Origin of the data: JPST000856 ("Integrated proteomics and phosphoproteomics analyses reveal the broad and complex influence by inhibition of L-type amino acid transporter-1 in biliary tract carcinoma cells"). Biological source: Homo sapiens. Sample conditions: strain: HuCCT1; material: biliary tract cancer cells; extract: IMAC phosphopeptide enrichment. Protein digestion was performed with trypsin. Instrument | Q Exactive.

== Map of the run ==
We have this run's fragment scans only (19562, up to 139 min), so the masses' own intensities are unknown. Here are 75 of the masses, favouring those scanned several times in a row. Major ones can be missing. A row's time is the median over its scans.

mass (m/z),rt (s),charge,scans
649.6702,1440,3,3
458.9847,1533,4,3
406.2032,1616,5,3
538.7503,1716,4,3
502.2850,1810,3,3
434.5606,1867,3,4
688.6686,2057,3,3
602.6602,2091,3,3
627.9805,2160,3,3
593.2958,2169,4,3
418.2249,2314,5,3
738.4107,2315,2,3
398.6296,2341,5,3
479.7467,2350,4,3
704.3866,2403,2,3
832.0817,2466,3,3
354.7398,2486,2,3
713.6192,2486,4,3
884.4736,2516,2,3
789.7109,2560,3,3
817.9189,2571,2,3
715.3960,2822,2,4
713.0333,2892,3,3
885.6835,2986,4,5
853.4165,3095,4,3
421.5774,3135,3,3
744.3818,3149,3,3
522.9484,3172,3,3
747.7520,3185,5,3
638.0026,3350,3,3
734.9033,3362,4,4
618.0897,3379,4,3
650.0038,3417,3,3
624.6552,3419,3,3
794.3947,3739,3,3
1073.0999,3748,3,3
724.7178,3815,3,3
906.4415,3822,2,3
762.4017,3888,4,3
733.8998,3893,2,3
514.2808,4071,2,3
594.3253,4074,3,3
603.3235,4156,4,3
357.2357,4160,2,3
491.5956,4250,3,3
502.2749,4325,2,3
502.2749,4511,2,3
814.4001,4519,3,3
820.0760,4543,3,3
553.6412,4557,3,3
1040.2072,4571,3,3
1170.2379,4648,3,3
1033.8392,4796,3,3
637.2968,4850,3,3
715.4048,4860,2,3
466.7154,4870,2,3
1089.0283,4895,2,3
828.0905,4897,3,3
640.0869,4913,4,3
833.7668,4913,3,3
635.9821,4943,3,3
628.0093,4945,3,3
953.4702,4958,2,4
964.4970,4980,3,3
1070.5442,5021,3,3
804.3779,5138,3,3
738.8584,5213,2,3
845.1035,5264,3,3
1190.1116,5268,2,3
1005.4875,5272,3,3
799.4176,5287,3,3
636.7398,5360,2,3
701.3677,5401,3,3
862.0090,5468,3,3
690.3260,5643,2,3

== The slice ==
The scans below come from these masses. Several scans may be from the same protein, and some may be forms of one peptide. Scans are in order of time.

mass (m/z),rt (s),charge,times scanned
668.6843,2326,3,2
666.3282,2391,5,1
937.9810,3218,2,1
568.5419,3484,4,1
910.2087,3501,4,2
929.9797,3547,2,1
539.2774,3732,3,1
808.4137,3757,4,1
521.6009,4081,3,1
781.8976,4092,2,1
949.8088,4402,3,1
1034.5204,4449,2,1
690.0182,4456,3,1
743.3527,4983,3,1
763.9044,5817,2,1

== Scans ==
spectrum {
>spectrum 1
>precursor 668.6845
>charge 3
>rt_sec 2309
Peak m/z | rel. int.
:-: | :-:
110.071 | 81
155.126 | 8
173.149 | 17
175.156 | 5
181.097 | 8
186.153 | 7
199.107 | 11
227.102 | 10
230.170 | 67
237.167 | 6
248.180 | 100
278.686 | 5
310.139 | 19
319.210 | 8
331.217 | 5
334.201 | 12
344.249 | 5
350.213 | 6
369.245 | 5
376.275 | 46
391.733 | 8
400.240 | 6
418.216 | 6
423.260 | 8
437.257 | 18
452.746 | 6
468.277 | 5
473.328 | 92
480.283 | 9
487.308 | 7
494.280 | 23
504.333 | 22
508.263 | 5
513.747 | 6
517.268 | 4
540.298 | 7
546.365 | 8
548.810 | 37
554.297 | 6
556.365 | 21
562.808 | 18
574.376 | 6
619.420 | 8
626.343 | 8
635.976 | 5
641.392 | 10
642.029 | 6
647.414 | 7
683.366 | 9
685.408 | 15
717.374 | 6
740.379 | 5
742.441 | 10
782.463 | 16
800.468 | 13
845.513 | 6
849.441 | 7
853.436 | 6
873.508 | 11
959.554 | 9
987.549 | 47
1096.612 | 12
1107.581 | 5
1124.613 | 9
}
Peptide call: (tmt)-THSAGTS(ph)PTITHQK(tmt)
Confidence: 0.45
Other contenders: (tmt)-THSAGT(ph)SPTITHQK(tmt) (confidence 0.40); (tmt)-THSAGTSPT(ph)ITHQK(tmt) (confidence 0.10)
From: Insulin receptor substrate 1 (IRS1, P35568)
Assigned peaks (best match): [(110.07, "imm. H"), (230.17, "tag ion"), (331.22, "b1"), (376.28, "y1"), (468.28, "b2"), (487.31, "y2-17"), (504.33, "y2"), (626.34, "b4"), (641.39, "y3"), (683.37, "b5"), (742.44, "y4"), (853.44, "b7-98")]

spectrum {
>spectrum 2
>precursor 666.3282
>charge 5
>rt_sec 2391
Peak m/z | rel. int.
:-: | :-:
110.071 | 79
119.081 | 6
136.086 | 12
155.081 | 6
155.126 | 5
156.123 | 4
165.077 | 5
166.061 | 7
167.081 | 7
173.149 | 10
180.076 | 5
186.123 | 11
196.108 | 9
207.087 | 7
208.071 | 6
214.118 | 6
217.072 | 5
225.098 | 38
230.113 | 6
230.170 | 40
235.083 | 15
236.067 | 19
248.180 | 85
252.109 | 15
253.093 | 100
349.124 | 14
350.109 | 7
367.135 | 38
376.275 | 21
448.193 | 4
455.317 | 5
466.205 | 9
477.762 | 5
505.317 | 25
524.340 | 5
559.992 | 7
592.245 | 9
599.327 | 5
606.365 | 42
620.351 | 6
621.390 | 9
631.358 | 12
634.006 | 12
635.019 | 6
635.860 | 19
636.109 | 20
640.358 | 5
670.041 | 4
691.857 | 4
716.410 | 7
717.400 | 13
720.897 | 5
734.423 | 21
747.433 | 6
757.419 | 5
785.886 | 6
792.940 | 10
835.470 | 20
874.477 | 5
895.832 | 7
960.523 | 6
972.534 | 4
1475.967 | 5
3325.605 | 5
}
Peptide call: (tmt)-DHNVGS(ph)PPK(tmt)S(ph)PTHASPQHTQTEK(tmt)
Confidence: 0.35
Other contenders: (tmt)-DHNVGS(ph)PPK(tmt)SPTHAS(ph)PQHTQTEK(tmt) (confidence 0.35); (tmt)-DHNVGS(ph)PPK(tmt)SPT(ph)HASPQHTQTEK(tmt) (confidence 0.10); (tmt)-DHNVGSPPK(tmt)S(ph)PTHAS(ph)PQHTQTEK(tmt) (confidence 0.05)
From: Bridge-like lipid transfer protein family member 3B (BLTP3B, A0JNW5)
Assigned peaks (best match): [(110.07, "imm. H"), (230.17, "tag ion"), (376.28, "y1"), (477.76, "y6-18(2+)"), (505.32, "y2"), (599.33, "y8(2+)"), (606.37, "y3"), (716.41, "y4-18"), (717.40, "y4-17"), (734.42, "y4"), (835.47, "y5"), (972.53, "y6")]

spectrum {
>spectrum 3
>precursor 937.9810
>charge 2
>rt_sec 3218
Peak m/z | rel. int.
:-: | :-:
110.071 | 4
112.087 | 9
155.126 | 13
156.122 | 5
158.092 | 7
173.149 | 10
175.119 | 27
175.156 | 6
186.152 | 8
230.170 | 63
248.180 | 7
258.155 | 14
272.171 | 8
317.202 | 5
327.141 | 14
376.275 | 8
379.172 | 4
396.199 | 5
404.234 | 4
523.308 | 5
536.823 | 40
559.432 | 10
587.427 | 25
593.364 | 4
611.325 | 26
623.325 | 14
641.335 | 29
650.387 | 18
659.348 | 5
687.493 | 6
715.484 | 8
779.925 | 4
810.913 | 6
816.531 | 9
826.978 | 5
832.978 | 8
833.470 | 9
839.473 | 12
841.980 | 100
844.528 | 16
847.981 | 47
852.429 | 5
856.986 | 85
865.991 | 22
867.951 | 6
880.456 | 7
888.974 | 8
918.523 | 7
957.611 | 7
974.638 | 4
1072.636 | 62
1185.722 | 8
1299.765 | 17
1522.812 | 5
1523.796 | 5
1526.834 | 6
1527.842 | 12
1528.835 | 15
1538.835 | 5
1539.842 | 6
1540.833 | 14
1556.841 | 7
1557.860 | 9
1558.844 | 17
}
Peptide call: (tmt)-K(tmt)QELDLNSS(ph)M(ox)R
Confidence: 0.50
Other contenders: (tmt)-K(tmt)QELDLNS(ph)SM(ox)R (confidence 0.40)
From: Protein PALS1 (PALS1, Q8N3R9)
Assigned peaks (best match): [(112.09, "imm. R-17"), (158.09, "y1-17"), (175.12, "y1"), (230.17, "tag ion"), (258.16, "y2-64"), (536.82, "b5(2+)"), (559.43, "a1"), (587.43, "b1"), (593.36, "b6(2+)"), (650.39, "b7(2+)"), (687.49, "a2"), (715.48, "b2"), (816.53, "a3"), (844.53, "b3"), (957.61, "b4"), (1072.64, "b5"), (1185.72, "b6"), (1299.77, "b7")]

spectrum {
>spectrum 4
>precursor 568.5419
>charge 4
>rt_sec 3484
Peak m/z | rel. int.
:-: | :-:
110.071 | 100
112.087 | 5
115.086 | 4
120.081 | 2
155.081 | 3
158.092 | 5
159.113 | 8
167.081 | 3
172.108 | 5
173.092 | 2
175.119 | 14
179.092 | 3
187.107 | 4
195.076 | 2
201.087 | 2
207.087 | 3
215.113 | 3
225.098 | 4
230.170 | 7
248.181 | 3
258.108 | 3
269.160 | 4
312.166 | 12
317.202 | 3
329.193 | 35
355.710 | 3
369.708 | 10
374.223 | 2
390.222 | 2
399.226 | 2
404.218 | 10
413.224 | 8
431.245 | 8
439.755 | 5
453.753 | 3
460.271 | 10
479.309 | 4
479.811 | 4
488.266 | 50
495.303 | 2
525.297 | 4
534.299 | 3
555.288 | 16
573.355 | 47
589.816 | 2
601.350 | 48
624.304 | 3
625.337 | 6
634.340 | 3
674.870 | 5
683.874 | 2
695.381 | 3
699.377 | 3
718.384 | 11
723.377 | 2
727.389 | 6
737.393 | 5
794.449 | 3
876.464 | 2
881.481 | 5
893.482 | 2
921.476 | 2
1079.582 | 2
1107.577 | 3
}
Peptide call: (tmt)-SGGGLHSVAEGVRLS(ph)PEPGR
Confidence: 0.98
From: Box C/D snoRNA protein 1 (ZNHIT6, Q9NWK9)
Assigned peaks: [(110.07, "imm. H"), (112.09, "imm. R-17"), (155.08, "int PG"), (158.09, "y1-17"), (159.11, "int SV-28"), (173.09, "int AE-28"), (175.12, "y1"), (187.11, "int SV"), (201.09, "int AE"), (207.09, "int HS-18"), (215.11, "y2-17"), (225.10, "int HS"), (230.17, "tag ion"), (258.11, "int AEG"), (312.17, "y3-17"), (317.20, "b1"), (329.19, "y3"), (369.71, "b6(2+)"), (374.22, "b2"), (404.22, "b7-18(2+)"), (413.22, "b7(2+)"), (431.25, "b3"), (453.75, "b8-18(2+)"), (460.27, "a4"), (488.27, "b4"), (525.30, "y10-98(2+)"), (555.29, "y5"), (573.36, "a5"), (589.82, "y11-98(2+)"), (601.35, "b5"), (624.30, "y6-98"), (625.34, "y12-98(2+)"), (674.87, "y13-98(2+)"), (718.38, "y14-98(2+)"), (737.39, "y7-98")]

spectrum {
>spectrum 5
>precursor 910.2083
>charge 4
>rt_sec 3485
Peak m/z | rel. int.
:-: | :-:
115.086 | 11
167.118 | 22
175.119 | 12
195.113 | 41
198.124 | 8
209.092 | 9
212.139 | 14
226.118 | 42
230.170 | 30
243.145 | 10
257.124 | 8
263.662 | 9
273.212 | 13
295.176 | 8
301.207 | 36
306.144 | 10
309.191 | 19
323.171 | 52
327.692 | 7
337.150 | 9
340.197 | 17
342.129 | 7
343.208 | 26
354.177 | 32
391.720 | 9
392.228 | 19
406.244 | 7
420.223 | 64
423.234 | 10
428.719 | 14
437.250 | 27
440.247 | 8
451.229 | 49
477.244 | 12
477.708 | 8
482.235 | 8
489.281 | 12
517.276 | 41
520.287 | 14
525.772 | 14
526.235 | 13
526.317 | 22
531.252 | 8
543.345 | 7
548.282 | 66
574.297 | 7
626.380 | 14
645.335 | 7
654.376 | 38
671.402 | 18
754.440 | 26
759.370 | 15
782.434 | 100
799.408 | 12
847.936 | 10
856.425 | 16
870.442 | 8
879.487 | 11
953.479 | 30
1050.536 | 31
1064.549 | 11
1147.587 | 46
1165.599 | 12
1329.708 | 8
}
Peptide call: (tmt)-APQQQPPPQQPPPPQPPPQQPPPPPSYS(ph)PAR
Confidence: 0.80
Other contenders: (tmt)-APQQQPPPQQPPPPQPPPQQPPPPPS(ph)YSPAR (confidence 0.15)
From: Heterogeneous nuclear ribonucleoprotein U-like protein 1 (HNRNPUL1, Q9BUJ2)
Assigned peaks (best match): [(175.12, "y1"), (230.17, "tag ion"), (273.21, "a1"), (301.21, "b1"), (323.17, "int QPP"), (343.21, "y3"), (354.18, "int PQQ"), (420.22, "int QPPP"), (428.72, "y8-98(2+)"), (451.23, "int QQPP"), (477.24, "y9-98(2+)"), (477.71, "y8(2+)"), (482.24, "int PQQQ"), (517.28, "int PPPPQ"), (525.77, "y10-98(2+)"), (526.24, "y9(2+)"), (526.32, "b3"), (548.28, "int PPPQQ"), (574.30, "y11-98(2+)"), (626.38, "a4"), (645.34, "int PPPQQP"), (654.38, "b4"), (754.44, "a5"), (759.37, "y7-98"), (782.43, "b5"), (799.41, "y15-98(2+)"), (847.94, "y16-98(2+)"), (856.43, "y8-98"), (879.49, "b6"), (953.48, "y9-98"), (1050.54, "y10-98"), (1147.59, "y11-98"), (1329.71, "b10")]

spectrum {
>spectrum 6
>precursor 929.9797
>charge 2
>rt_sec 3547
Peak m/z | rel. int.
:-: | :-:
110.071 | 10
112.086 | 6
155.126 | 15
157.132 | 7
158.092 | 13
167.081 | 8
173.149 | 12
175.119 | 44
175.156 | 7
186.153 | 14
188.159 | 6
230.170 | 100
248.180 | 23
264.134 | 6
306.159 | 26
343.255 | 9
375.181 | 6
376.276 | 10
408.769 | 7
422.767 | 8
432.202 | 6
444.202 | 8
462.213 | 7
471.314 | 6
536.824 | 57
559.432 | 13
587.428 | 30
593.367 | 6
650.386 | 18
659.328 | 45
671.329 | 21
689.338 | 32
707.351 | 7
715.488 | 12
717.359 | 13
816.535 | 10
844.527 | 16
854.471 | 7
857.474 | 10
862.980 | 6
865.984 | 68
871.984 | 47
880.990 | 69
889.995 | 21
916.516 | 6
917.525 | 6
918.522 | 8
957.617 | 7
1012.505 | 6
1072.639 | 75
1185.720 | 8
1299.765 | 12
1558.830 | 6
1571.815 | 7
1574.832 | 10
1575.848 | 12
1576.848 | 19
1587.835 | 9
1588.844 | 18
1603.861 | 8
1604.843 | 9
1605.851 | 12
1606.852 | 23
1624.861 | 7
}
Peptide call: (tmt)-K(tmt)QELDLNSS(ph)MR
Confidence: 0.90
Other contenders: (tmt)-K(tmt)QELDLNS(ph)SMR (confidence 0.05)
From: Protein PALS1 (PALS1, Q8N3R9)
Assigned peaks (best match): [(112.09, "imm. R-17"), (158.09, "y1-17"), (175.12, "y1"), (230.17, "tag ion"), (306.16, "y2"), (375.18, "y3-98"), (462.21, "y4-98"), (536.82, "b5(2+)"), (559.43, "a1"), (587.43, "b1"), (593.37, "b6(2+)"), (650.39, "b7(2+)"), (689.34, "y6-98"), (715.49, "b2"), (816.54, "a3"), (844.53, "b3"), (880.99, "p-98(2+)"), (957.62, "b4"), (1072.64, "b5"), (1185.72, "b6"), (1299.77, "b7")]

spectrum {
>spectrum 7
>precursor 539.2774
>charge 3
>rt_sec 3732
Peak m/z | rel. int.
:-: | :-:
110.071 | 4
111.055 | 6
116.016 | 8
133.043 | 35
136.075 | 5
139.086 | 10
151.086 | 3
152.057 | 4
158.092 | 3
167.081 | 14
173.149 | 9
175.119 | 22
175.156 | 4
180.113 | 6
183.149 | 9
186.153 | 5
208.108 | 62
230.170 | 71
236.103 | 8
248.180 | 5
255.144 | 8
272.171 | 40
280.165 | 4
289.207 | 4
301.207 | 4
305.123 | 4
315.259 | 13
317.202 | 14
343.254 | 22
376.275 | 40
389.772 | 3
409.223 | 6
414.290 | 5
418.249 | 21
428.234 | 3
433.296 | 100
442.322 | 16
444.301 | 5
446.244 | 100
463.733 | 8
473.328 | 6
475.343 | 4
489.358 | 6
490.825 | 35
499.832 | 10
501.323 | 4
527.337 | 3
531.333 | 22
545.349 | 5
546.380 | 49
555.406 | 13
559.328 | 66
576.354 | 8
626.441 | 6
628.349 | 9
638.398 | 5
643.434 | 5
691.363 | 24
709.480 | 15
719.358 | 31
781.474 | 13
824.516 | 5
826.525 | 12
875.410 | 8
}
Peptide call: (tmt)-SELC(cam)SS(ph)PLGK(tmt)
Confidence: 0.75
Other contenders: (tmt)-SELC(cam)S(ph)SPLGK(tmt) (confidence 0.25)
From: Little elongation complex subunit 1 (ICE1, Q9Y2F5)
Assigned peaks (best match): [(133.04, "imm. C(cam)"), (230.17, "tag ion"), (289.21, "a1"), (317.20, "b1"), (376.28, "y1"), (418.25, "a2"), (428.23, "b2-18"), (433.30, "y2"), (446.24, "b2"), (531.33, "a3"), (546.38, "y3"), (559.33, "b3"), (643.43, "y4"), (691.36, "a4"), (719.36, "b4"), (875.41, "b6-98")]

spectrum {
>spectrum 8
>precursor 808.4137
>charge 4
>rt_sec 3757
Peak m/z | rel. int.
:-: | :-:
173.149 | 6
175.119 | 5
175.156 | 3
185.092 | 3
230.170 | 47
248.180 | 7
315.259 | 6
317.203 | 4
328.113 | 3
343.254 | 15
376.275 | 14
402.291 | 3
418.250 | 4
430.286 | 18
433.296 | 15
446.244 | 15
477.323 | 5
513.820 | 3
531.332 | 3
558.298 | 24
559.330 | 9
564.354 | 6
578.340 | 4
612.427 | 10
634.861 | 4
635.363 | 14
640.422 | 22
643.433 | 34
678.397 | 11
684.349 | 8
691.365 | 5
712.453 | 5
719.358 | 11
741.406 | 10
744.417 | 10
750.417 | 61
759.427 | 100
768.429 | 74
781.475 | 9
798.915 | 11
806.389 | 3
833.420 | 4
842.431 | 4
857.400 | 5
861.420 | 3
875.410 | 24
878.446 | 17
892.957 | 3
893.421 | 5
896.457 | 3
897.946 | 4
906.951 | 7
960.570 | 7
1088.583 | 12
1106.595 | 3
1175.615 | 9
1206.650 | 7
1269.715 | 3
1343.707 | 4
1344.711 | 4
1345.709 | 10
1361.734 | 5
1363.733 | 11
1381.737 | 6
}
Peptide call: (tmt)-SELC(cam)SSPLGK(tmt)RPLNELMES(ph)EGK(tmt) picked at isotope +2
Confidence: 0.45
Other contenders: (tmt)-SELC(cam)SSPLGK(tmt)RPLN(deam)ELMES(ph)EGK(tmt) picked at isotope +1 (confidence 0.40)
From: Little elongation complex subunit 1 (ICE1, Q9Y2F5)
Assigned peaks (best match): [(230.17, "tag ion"), (317.20, "b1"), (376.28, "y1"), (418.25, "a2"), (433.30, "y2"), (446.24, "b2"), (531.33, "a3"), (559.33, "b3"), (691.37, "a4"), (719.36, "b4"), (750.42, "b10-18(2+)"), (759.43, "b10(2+)"), (806.39, "b5"), (875.41, "b6-18"), (893.42, "b6")]

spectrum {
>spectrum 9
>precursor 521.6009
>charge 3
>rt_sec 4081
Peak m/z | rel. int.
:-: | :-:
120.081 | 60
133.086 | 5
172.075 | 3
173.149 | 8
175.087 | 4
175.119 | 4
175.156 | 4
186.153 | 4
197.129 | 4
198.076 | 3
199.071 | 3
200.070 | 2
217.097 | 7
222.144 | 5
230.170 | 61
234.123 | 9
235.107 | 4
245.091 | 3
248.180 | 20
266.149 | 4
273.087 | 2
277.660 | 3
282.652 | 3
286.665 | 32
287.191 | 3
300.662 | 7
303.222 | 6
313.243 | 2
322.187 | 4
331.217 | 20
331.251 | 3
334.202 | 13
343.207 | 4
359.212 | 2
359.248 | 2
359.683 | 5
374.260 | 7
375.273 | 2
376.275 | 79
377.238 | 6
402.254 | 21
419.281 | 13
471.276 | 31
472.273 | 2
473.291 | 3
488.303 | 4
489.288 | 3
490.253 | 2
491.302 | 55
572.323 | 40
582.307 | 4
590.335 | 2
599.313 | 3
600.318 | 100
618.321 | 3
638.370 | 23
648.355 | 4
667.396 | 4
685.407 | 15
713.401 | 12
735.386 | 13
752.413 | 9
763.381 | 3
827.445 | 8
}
Peptide call: (tmt)-TAS(ph)EINFDK(tmt)
Confidence: 0.99
From: Mitogen-activated protein kinase kinase kinase kinase 5 (MAP4K5, Q9Y4K4)
Assigned peaks: [(120.08, "imm. F"), (230.17, "tag ion"), (303.22, "a1"), (331.22, "b1"), (359.25, "y1-17"), (374.26, "a2"), (376.28, "y1"), (402.25, "b2"), (471.28, "b3-98"), (473.29, "y2-18"), (491.30, "y2"), (600.32, "b4-98"), (638.37, "y3"), (713.40, "b5-98"), (735.39, "y4-17"), (752.41, "y4"), (827.45, "b6-98")]

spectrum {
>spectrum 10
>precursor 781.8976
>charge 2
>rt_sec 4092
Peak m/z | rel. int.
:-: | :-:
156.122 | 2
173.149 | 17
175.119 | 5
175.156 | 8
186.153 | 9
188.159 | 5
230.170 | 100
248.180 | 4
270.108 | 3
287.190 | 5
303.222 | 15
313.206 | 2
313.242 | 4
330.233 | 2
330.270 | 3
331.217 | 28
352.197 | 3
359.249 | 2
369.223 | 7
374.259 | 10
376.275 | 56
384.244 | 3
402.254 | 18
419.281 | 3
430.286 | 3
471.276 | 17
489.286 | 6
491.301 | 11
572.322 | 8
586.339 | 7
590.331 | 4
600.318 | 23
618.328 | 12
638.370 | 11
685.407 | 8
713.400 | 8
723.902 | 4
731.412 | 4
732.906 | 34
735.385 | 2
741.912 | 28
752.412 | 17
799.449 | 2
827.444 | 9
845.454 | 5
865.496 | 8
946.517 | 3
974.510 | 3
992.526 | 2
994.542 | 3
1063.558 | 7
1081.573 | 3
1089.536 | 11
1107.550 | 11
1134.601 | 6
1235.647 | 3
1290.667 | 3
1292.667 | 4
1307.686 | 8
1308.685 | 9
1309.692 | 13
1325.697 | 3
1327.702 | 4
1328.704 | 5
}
Same neutral mass as scan 9, in a different charge state and at about the same time. The peaks in common include scan 9's b1, b2, y1, y2, y3 and y4.
Peptide call: (tmt)-TAS(ph)EINFDK(tmt)
Confidence: 0.99
From: Mitogen-activated protein kinase kinase kinase kinase 5 (MAP4K5, Q9Y4K4)
Assigned peaks: [(230.17, "tag ion"), (303.22, "a1"), (331.22, "b1"), (359.25, "y1-17"), (374.26, "a2"), (376.28, "y1"), (384.24, "b2-18"), (402.25, "b2"), (471.28, "b3-98"), (491.30, "y2"), (600.32, "b4-98"), (638.37, "y3"), (713.40, "b5-98"), (732.91, "p-98(2+)"), (735.39, "y4-17"), (752.41, "y4"), (827.44, "b6-98"), (865.50, "y5"), (974.51, "b7-98"), (994.54, "y6"), (1063.56, "y7-98"), (1089.54, "b8-98"), (1134.60, "y8-98")]

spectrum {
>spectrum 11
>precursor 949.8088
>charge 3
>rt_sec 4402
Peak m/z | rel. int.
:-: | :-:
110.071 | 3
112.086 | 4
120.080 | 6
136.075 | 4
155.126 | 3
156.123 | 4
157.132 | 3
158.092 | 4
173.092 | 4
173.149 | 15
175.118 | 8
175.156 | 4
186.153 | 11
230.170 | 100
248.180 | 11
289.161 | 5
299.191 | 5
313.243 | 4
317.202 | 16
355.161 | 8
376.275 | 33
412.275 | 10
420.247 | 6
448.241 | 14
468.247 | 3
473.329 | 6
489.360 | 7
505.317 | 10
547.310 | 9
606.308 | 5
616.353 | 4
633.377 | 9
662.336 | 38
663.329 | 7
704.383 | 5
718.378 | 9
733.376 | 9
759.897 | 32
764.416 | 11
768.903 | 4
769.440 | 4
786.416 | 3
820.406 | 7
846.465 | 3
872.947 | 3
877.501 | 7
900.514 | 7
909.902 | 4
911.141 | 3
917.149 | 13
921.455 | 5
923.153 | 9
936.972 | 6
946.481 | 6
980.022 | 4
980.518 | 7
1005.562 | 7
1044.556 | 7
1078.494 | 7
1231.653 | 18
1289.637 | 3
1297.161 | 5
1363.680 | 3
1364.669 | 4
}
Peptide call: (tmt)-SMVDASEEK(tmt)T(ph)PEQIMQEK(tmt)
Confidence: 0.99
From: Centromere protein H (CENPH, Q9H3R5)
Assigned peaks: [(230.17, "tag ion"), (317.20, "b1"), (355.16, "int PEQ"), (376.28, "y1"), (420.25, "a2"), (448.24, "b2"), (468.25, "int PEQI"), (505.32, "y2"), (547.31, "b3"), (616.35, "y3-17"), (633.38, "y3"), (662.34, "b4"), (718.38, "b9(2+)"), (733.38, "b5"), (759.90, "b10-98(2+)"), (764.42, "y4"), (820.41, "b6"), (872.95, "b12-98(2+)"), (877.50, "y5"), (917.15, "p-98(3+)"), (936.97, "b13-98(2+)"), (1005.56, "y6"), (1044.56, "y14-98(2+)"), (1078.49, "b8"), (1231.65, "y8")]

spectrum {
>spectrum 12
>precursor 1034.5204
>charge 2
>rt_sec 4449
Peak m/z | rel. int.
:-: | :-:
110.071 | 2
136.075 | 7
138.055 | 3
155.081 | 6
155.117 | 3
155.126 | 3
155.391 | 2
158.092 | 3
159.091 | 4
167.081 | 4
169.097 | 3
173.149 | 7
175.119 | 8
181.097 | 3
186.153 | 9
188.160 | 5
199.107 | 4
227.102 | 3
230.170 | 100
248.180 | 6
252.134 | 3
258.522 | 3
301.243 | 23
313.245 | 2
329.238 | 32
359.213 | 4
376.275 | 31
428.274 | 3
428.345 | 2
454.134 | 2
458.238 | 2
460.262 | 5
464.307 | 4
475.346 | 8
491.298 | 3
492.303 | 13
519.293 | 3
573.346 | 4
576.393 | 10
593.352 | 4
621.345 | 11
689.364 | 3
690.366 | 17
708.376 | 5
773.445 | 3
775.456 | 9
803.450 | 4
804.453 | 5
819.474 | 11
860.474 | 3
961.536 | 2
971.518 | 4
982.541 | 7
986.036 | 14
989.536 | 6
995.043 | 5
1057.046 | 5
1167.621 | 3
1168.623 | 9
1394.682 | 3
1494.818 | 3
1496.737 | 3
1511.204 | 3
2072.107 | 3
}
Peptide call: (tmt)-VYES(ph)IGQYGGETVK(tmt)
Confidence: 0.99
From: Protein PALS1 (PALS1, Q8N3R9)
Assigned peaks: [(136.08, "imm. Y"), (230.17, "tag ion"), (301.24, "a1"), (329.24, "b1"), (376.28, "y1"), (464.31, "a2"), (475.35, "y2"), (492.30, "b2"), (576.39, "y3"), (593.35, "a3"), (621.35, "b3"), (690.37, "b4-98"), (803.45, "b5-98"), (819.47, "y6"), (860.47, "b6-98"), (982.54, "y7"), (1167.62, "y9"), (1394.68, "b11-98")]

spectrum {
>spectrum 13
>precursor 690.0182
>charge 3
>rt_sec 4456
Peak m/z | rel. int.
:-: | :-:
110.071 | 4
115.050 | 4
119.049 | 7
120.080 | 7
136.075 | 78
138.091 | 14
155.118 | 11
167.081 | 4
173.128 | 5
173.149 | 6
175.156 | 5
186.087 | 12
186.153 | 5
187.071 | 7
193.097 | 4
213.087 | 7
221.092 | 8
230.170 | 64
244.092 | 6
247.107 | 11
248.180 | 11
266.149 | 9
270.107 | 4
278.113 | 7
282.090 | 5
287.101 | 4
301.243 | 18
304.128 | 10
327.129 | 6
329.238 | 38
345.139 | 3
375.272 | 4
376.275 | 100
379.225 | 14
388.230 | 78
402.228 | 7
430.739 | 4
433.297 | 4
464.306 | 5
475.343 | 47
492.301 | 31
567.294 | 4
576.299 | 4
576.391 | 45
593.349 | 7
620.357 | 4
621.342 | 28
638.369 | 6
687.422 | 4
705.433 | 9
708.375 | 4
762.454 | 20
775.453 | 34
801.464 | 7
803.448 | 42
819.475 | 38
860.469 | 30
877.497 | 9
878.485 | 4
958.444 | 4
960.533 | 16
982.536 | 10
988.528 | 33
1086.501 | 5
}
Same neutral mass as scan 12, at another charge and at about the same time. Shared peaks include that scan's b1, b2, b3, y1, y2, y3, y6 and y7.
Peptide call: (tmt)-VYES(ph)IGQYGGETVK(tmt)
Confidence: 0.99
From: Protein PALS1 (PALS1, Q8N3R9)
Assigned peaks: [(115.05, "int GG"), (136.08, "imm. Y"), (186.09, "int GQ"), (187.07, "int GE"), (193.10, "int YG-28"), (221.09, "int YG"), (230.17, "tag ion"), (244.09, "int GGE"), (278.11, "int YGG"), (301.24, "a1"), (329.24, "b1"), (345.14, "int GGET"), (376.28, "y1"), (464.31, "a2"), (475.34, "y2"), (492.30, "b2"), (576.39, "y3"), (593.35, "a3"), (621.34, "b3"), (687.42, "y4-18"), (705.43, "y4"), (762.45, "y5"), (801.46, "y6-18"), (803.45, "b5-98"), (819.48, "y6"), (860.47, "b6-98"), (958.44, "b6"), (982.54, "y7"), (988.53, "b7-98"), (1086.50, "b7")]

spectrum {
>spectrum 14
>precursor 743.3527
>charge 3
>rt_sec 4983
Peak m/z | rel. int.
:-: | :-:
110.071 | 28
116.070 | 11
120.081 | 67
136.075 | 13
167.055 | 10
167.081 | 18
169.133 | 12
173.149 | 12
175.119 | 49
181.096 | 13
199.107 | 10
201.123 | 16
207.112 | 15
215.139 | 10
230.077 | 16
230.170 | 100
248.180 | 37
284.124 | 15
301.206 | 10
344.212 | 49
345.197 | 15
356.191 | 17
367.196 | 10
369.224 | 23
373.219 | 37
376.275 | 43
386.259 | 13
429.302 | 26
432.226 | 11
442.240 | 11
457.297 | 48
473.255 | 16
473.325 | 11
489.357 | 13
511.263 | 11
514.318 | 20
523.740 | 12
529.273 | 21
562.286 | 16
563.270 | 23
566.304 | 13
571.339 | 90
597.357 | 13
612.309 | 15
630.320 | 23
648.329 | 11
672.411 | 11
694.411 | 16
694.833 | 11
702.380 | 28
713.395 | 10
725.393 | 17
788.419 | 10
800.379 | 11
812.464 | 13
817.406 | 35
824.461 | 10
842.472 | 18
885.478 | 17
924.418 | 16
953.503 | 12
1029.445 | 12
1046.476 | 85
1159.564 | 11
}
Peptide call: (tmt)-NINMDNDLEVLTSS(ph)PTR
Confidence: 0.95
From: Ubiquitin carboxyl-terminal hydrolase 16 (USP16, Q9Y5T5)
Assigned peaks: [(175.12, "y1"), (181.10, "int PT-18"), (199.11, "int PT"), (215.14, "int LT"), (230.08, "int DN"), (230.17, "tag ion"), (344.21, "b1"), (356.19, "y3-17"), (373.22, "y3"), (429.30, "a2"), (442.24, "y4-98"), (457.30, "b2"), (529.27, "y5-98"), (571.34, "b3"), (630.32, "y6-98"), (702.38, "b4"), (800.38, "b5-17"), (817.41, "b5"), (842.47, "y8-98"), (1029.45, "b7-17"), (1046.48, "b7"), (1159.56, "b8")]

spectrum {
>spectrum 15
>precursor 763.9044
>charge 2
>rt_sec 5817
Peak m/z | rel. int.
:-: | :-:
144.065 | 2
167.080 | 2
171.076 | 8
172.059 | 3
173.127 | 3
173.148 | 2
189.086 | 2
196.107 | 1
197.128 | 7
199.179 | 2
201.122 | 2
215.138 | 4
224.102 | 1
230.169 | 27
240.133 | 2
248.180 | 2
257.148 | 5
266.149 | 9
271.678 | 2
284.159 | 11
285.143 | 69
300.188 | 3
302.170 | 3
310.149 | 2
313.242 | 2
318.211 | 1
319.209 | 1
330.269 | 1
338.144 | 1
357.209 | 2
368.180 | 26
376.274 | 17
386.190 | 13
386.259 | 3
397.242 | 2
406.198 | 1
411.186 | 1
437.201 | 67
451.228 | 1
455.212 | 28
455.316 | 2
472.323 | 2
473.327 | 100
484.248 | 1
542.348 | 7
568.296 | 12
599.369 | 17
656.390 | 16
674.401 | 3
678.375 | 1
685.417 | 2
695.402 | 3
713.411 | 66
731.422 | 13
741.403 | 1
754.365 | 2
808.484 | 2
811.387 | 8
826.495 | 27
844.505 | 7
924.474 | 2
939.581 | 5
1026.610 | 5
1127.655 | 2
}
Peptide call: (tmt)-WSLPSSS(ph)PK(tmt)
Confidence: 0.85
Other contenders: (tmt)-WS(ph)LPSSSPK(tmt) (confidence 0.05)
From: Maestro heat-like repeat family member 5 (MROH5, Q6ZUA9)
Assigned peaks (best match): [(230.17, "tag ion"), (376.27, "y1"), (455.32, "y2-18"), (473.33, "y2"), (542.35, "y3-98"), (695.40, "b4-18"), (713.41, "b4")]

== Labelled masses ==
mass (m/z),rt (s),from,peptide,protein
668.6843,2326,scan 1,(tmt)-THSAGTS(ph)PTITHQK(tmt) (site uncertain),IRS1
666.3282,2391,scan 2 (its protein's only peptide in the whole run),(tmt)-DHNVGS(ph)PPK(tmt)S(ph)PTHASPQHTQTEK(tmt) (site uncertain),BLTP3B (rests on one peptide)
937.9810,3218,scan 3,(tmt)-K(tmt)QELDLNSS(ph)M(ox)R (site uncertain),PALS1
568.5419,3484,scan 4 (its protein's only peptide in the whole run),(tmt)-SGGGLHSVAEGVRLS(ph)PEPGR,ZNHIT6 (rests on one peptide)
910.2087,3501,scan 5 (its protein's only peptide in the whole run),(tmt)-APQQQPPPQQPPPPQPPPQQPPPPPSYS(ph)PAR (site uncertain),HNRNPUL1 (rests on one peptide)
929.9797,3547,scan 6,(tmt)-K(tmt)QELDLNSS(ph)MR (site uncertain),PALS1
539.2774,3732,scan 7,(tmt)-SELC(cam)SS(ph)PLGK(tmt) (site uncertain),ICE1
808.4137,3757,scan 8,(tmt)-SELC(cam)SSPLGK(tmt)RPLNELMES(ph)EGK(tmt) picked at isotope +2 (uncertain),ICE1
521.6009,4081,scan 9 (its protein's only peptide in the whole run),(tmt)-TAS(ph)EINFDK(tmt),MAP4K5 (rests on one peptide)
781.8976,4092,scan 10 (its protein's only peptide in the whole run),(tmt)-TAS(ph)EINFDK(tmt),MAP4K5 (rests on one peptide)
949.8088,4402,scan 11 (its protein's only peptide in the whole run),(tmt)-SMVDASEEK(tmt)T(ph)PEQIMQEK(tmt),CENPH (rests on one peptide)
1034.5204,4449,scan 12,(tmt)-VYES(ph)IGQYGGETVK(tmt),PALS1
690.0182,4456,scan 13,(tmt)-VYES(ph)IGQYGGETVK(tmt),PALS1
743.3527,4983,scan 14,(tmt)-NINMDNDLEVLTSS(ph)PTR,USP16
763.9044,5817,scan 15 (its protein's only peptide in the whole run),(tmt)-WSLPSSS(ph)PK(tmt) (site uncertain),MROH5 (rests on one peptide)

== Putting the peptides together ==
- Scans 3, 6, 12 and 13: 2 peptides of Protein PALS1 (PALS1, Q8N3R9). These scans cover residues 76-86 and 242-255 of its 675 residues.
- Scans 7 and 8: 2 peptides of Little elongation complex subunit 1 (ICE1, Q9Y2F5). These scans cover residues 528-549 of its 2266 residues.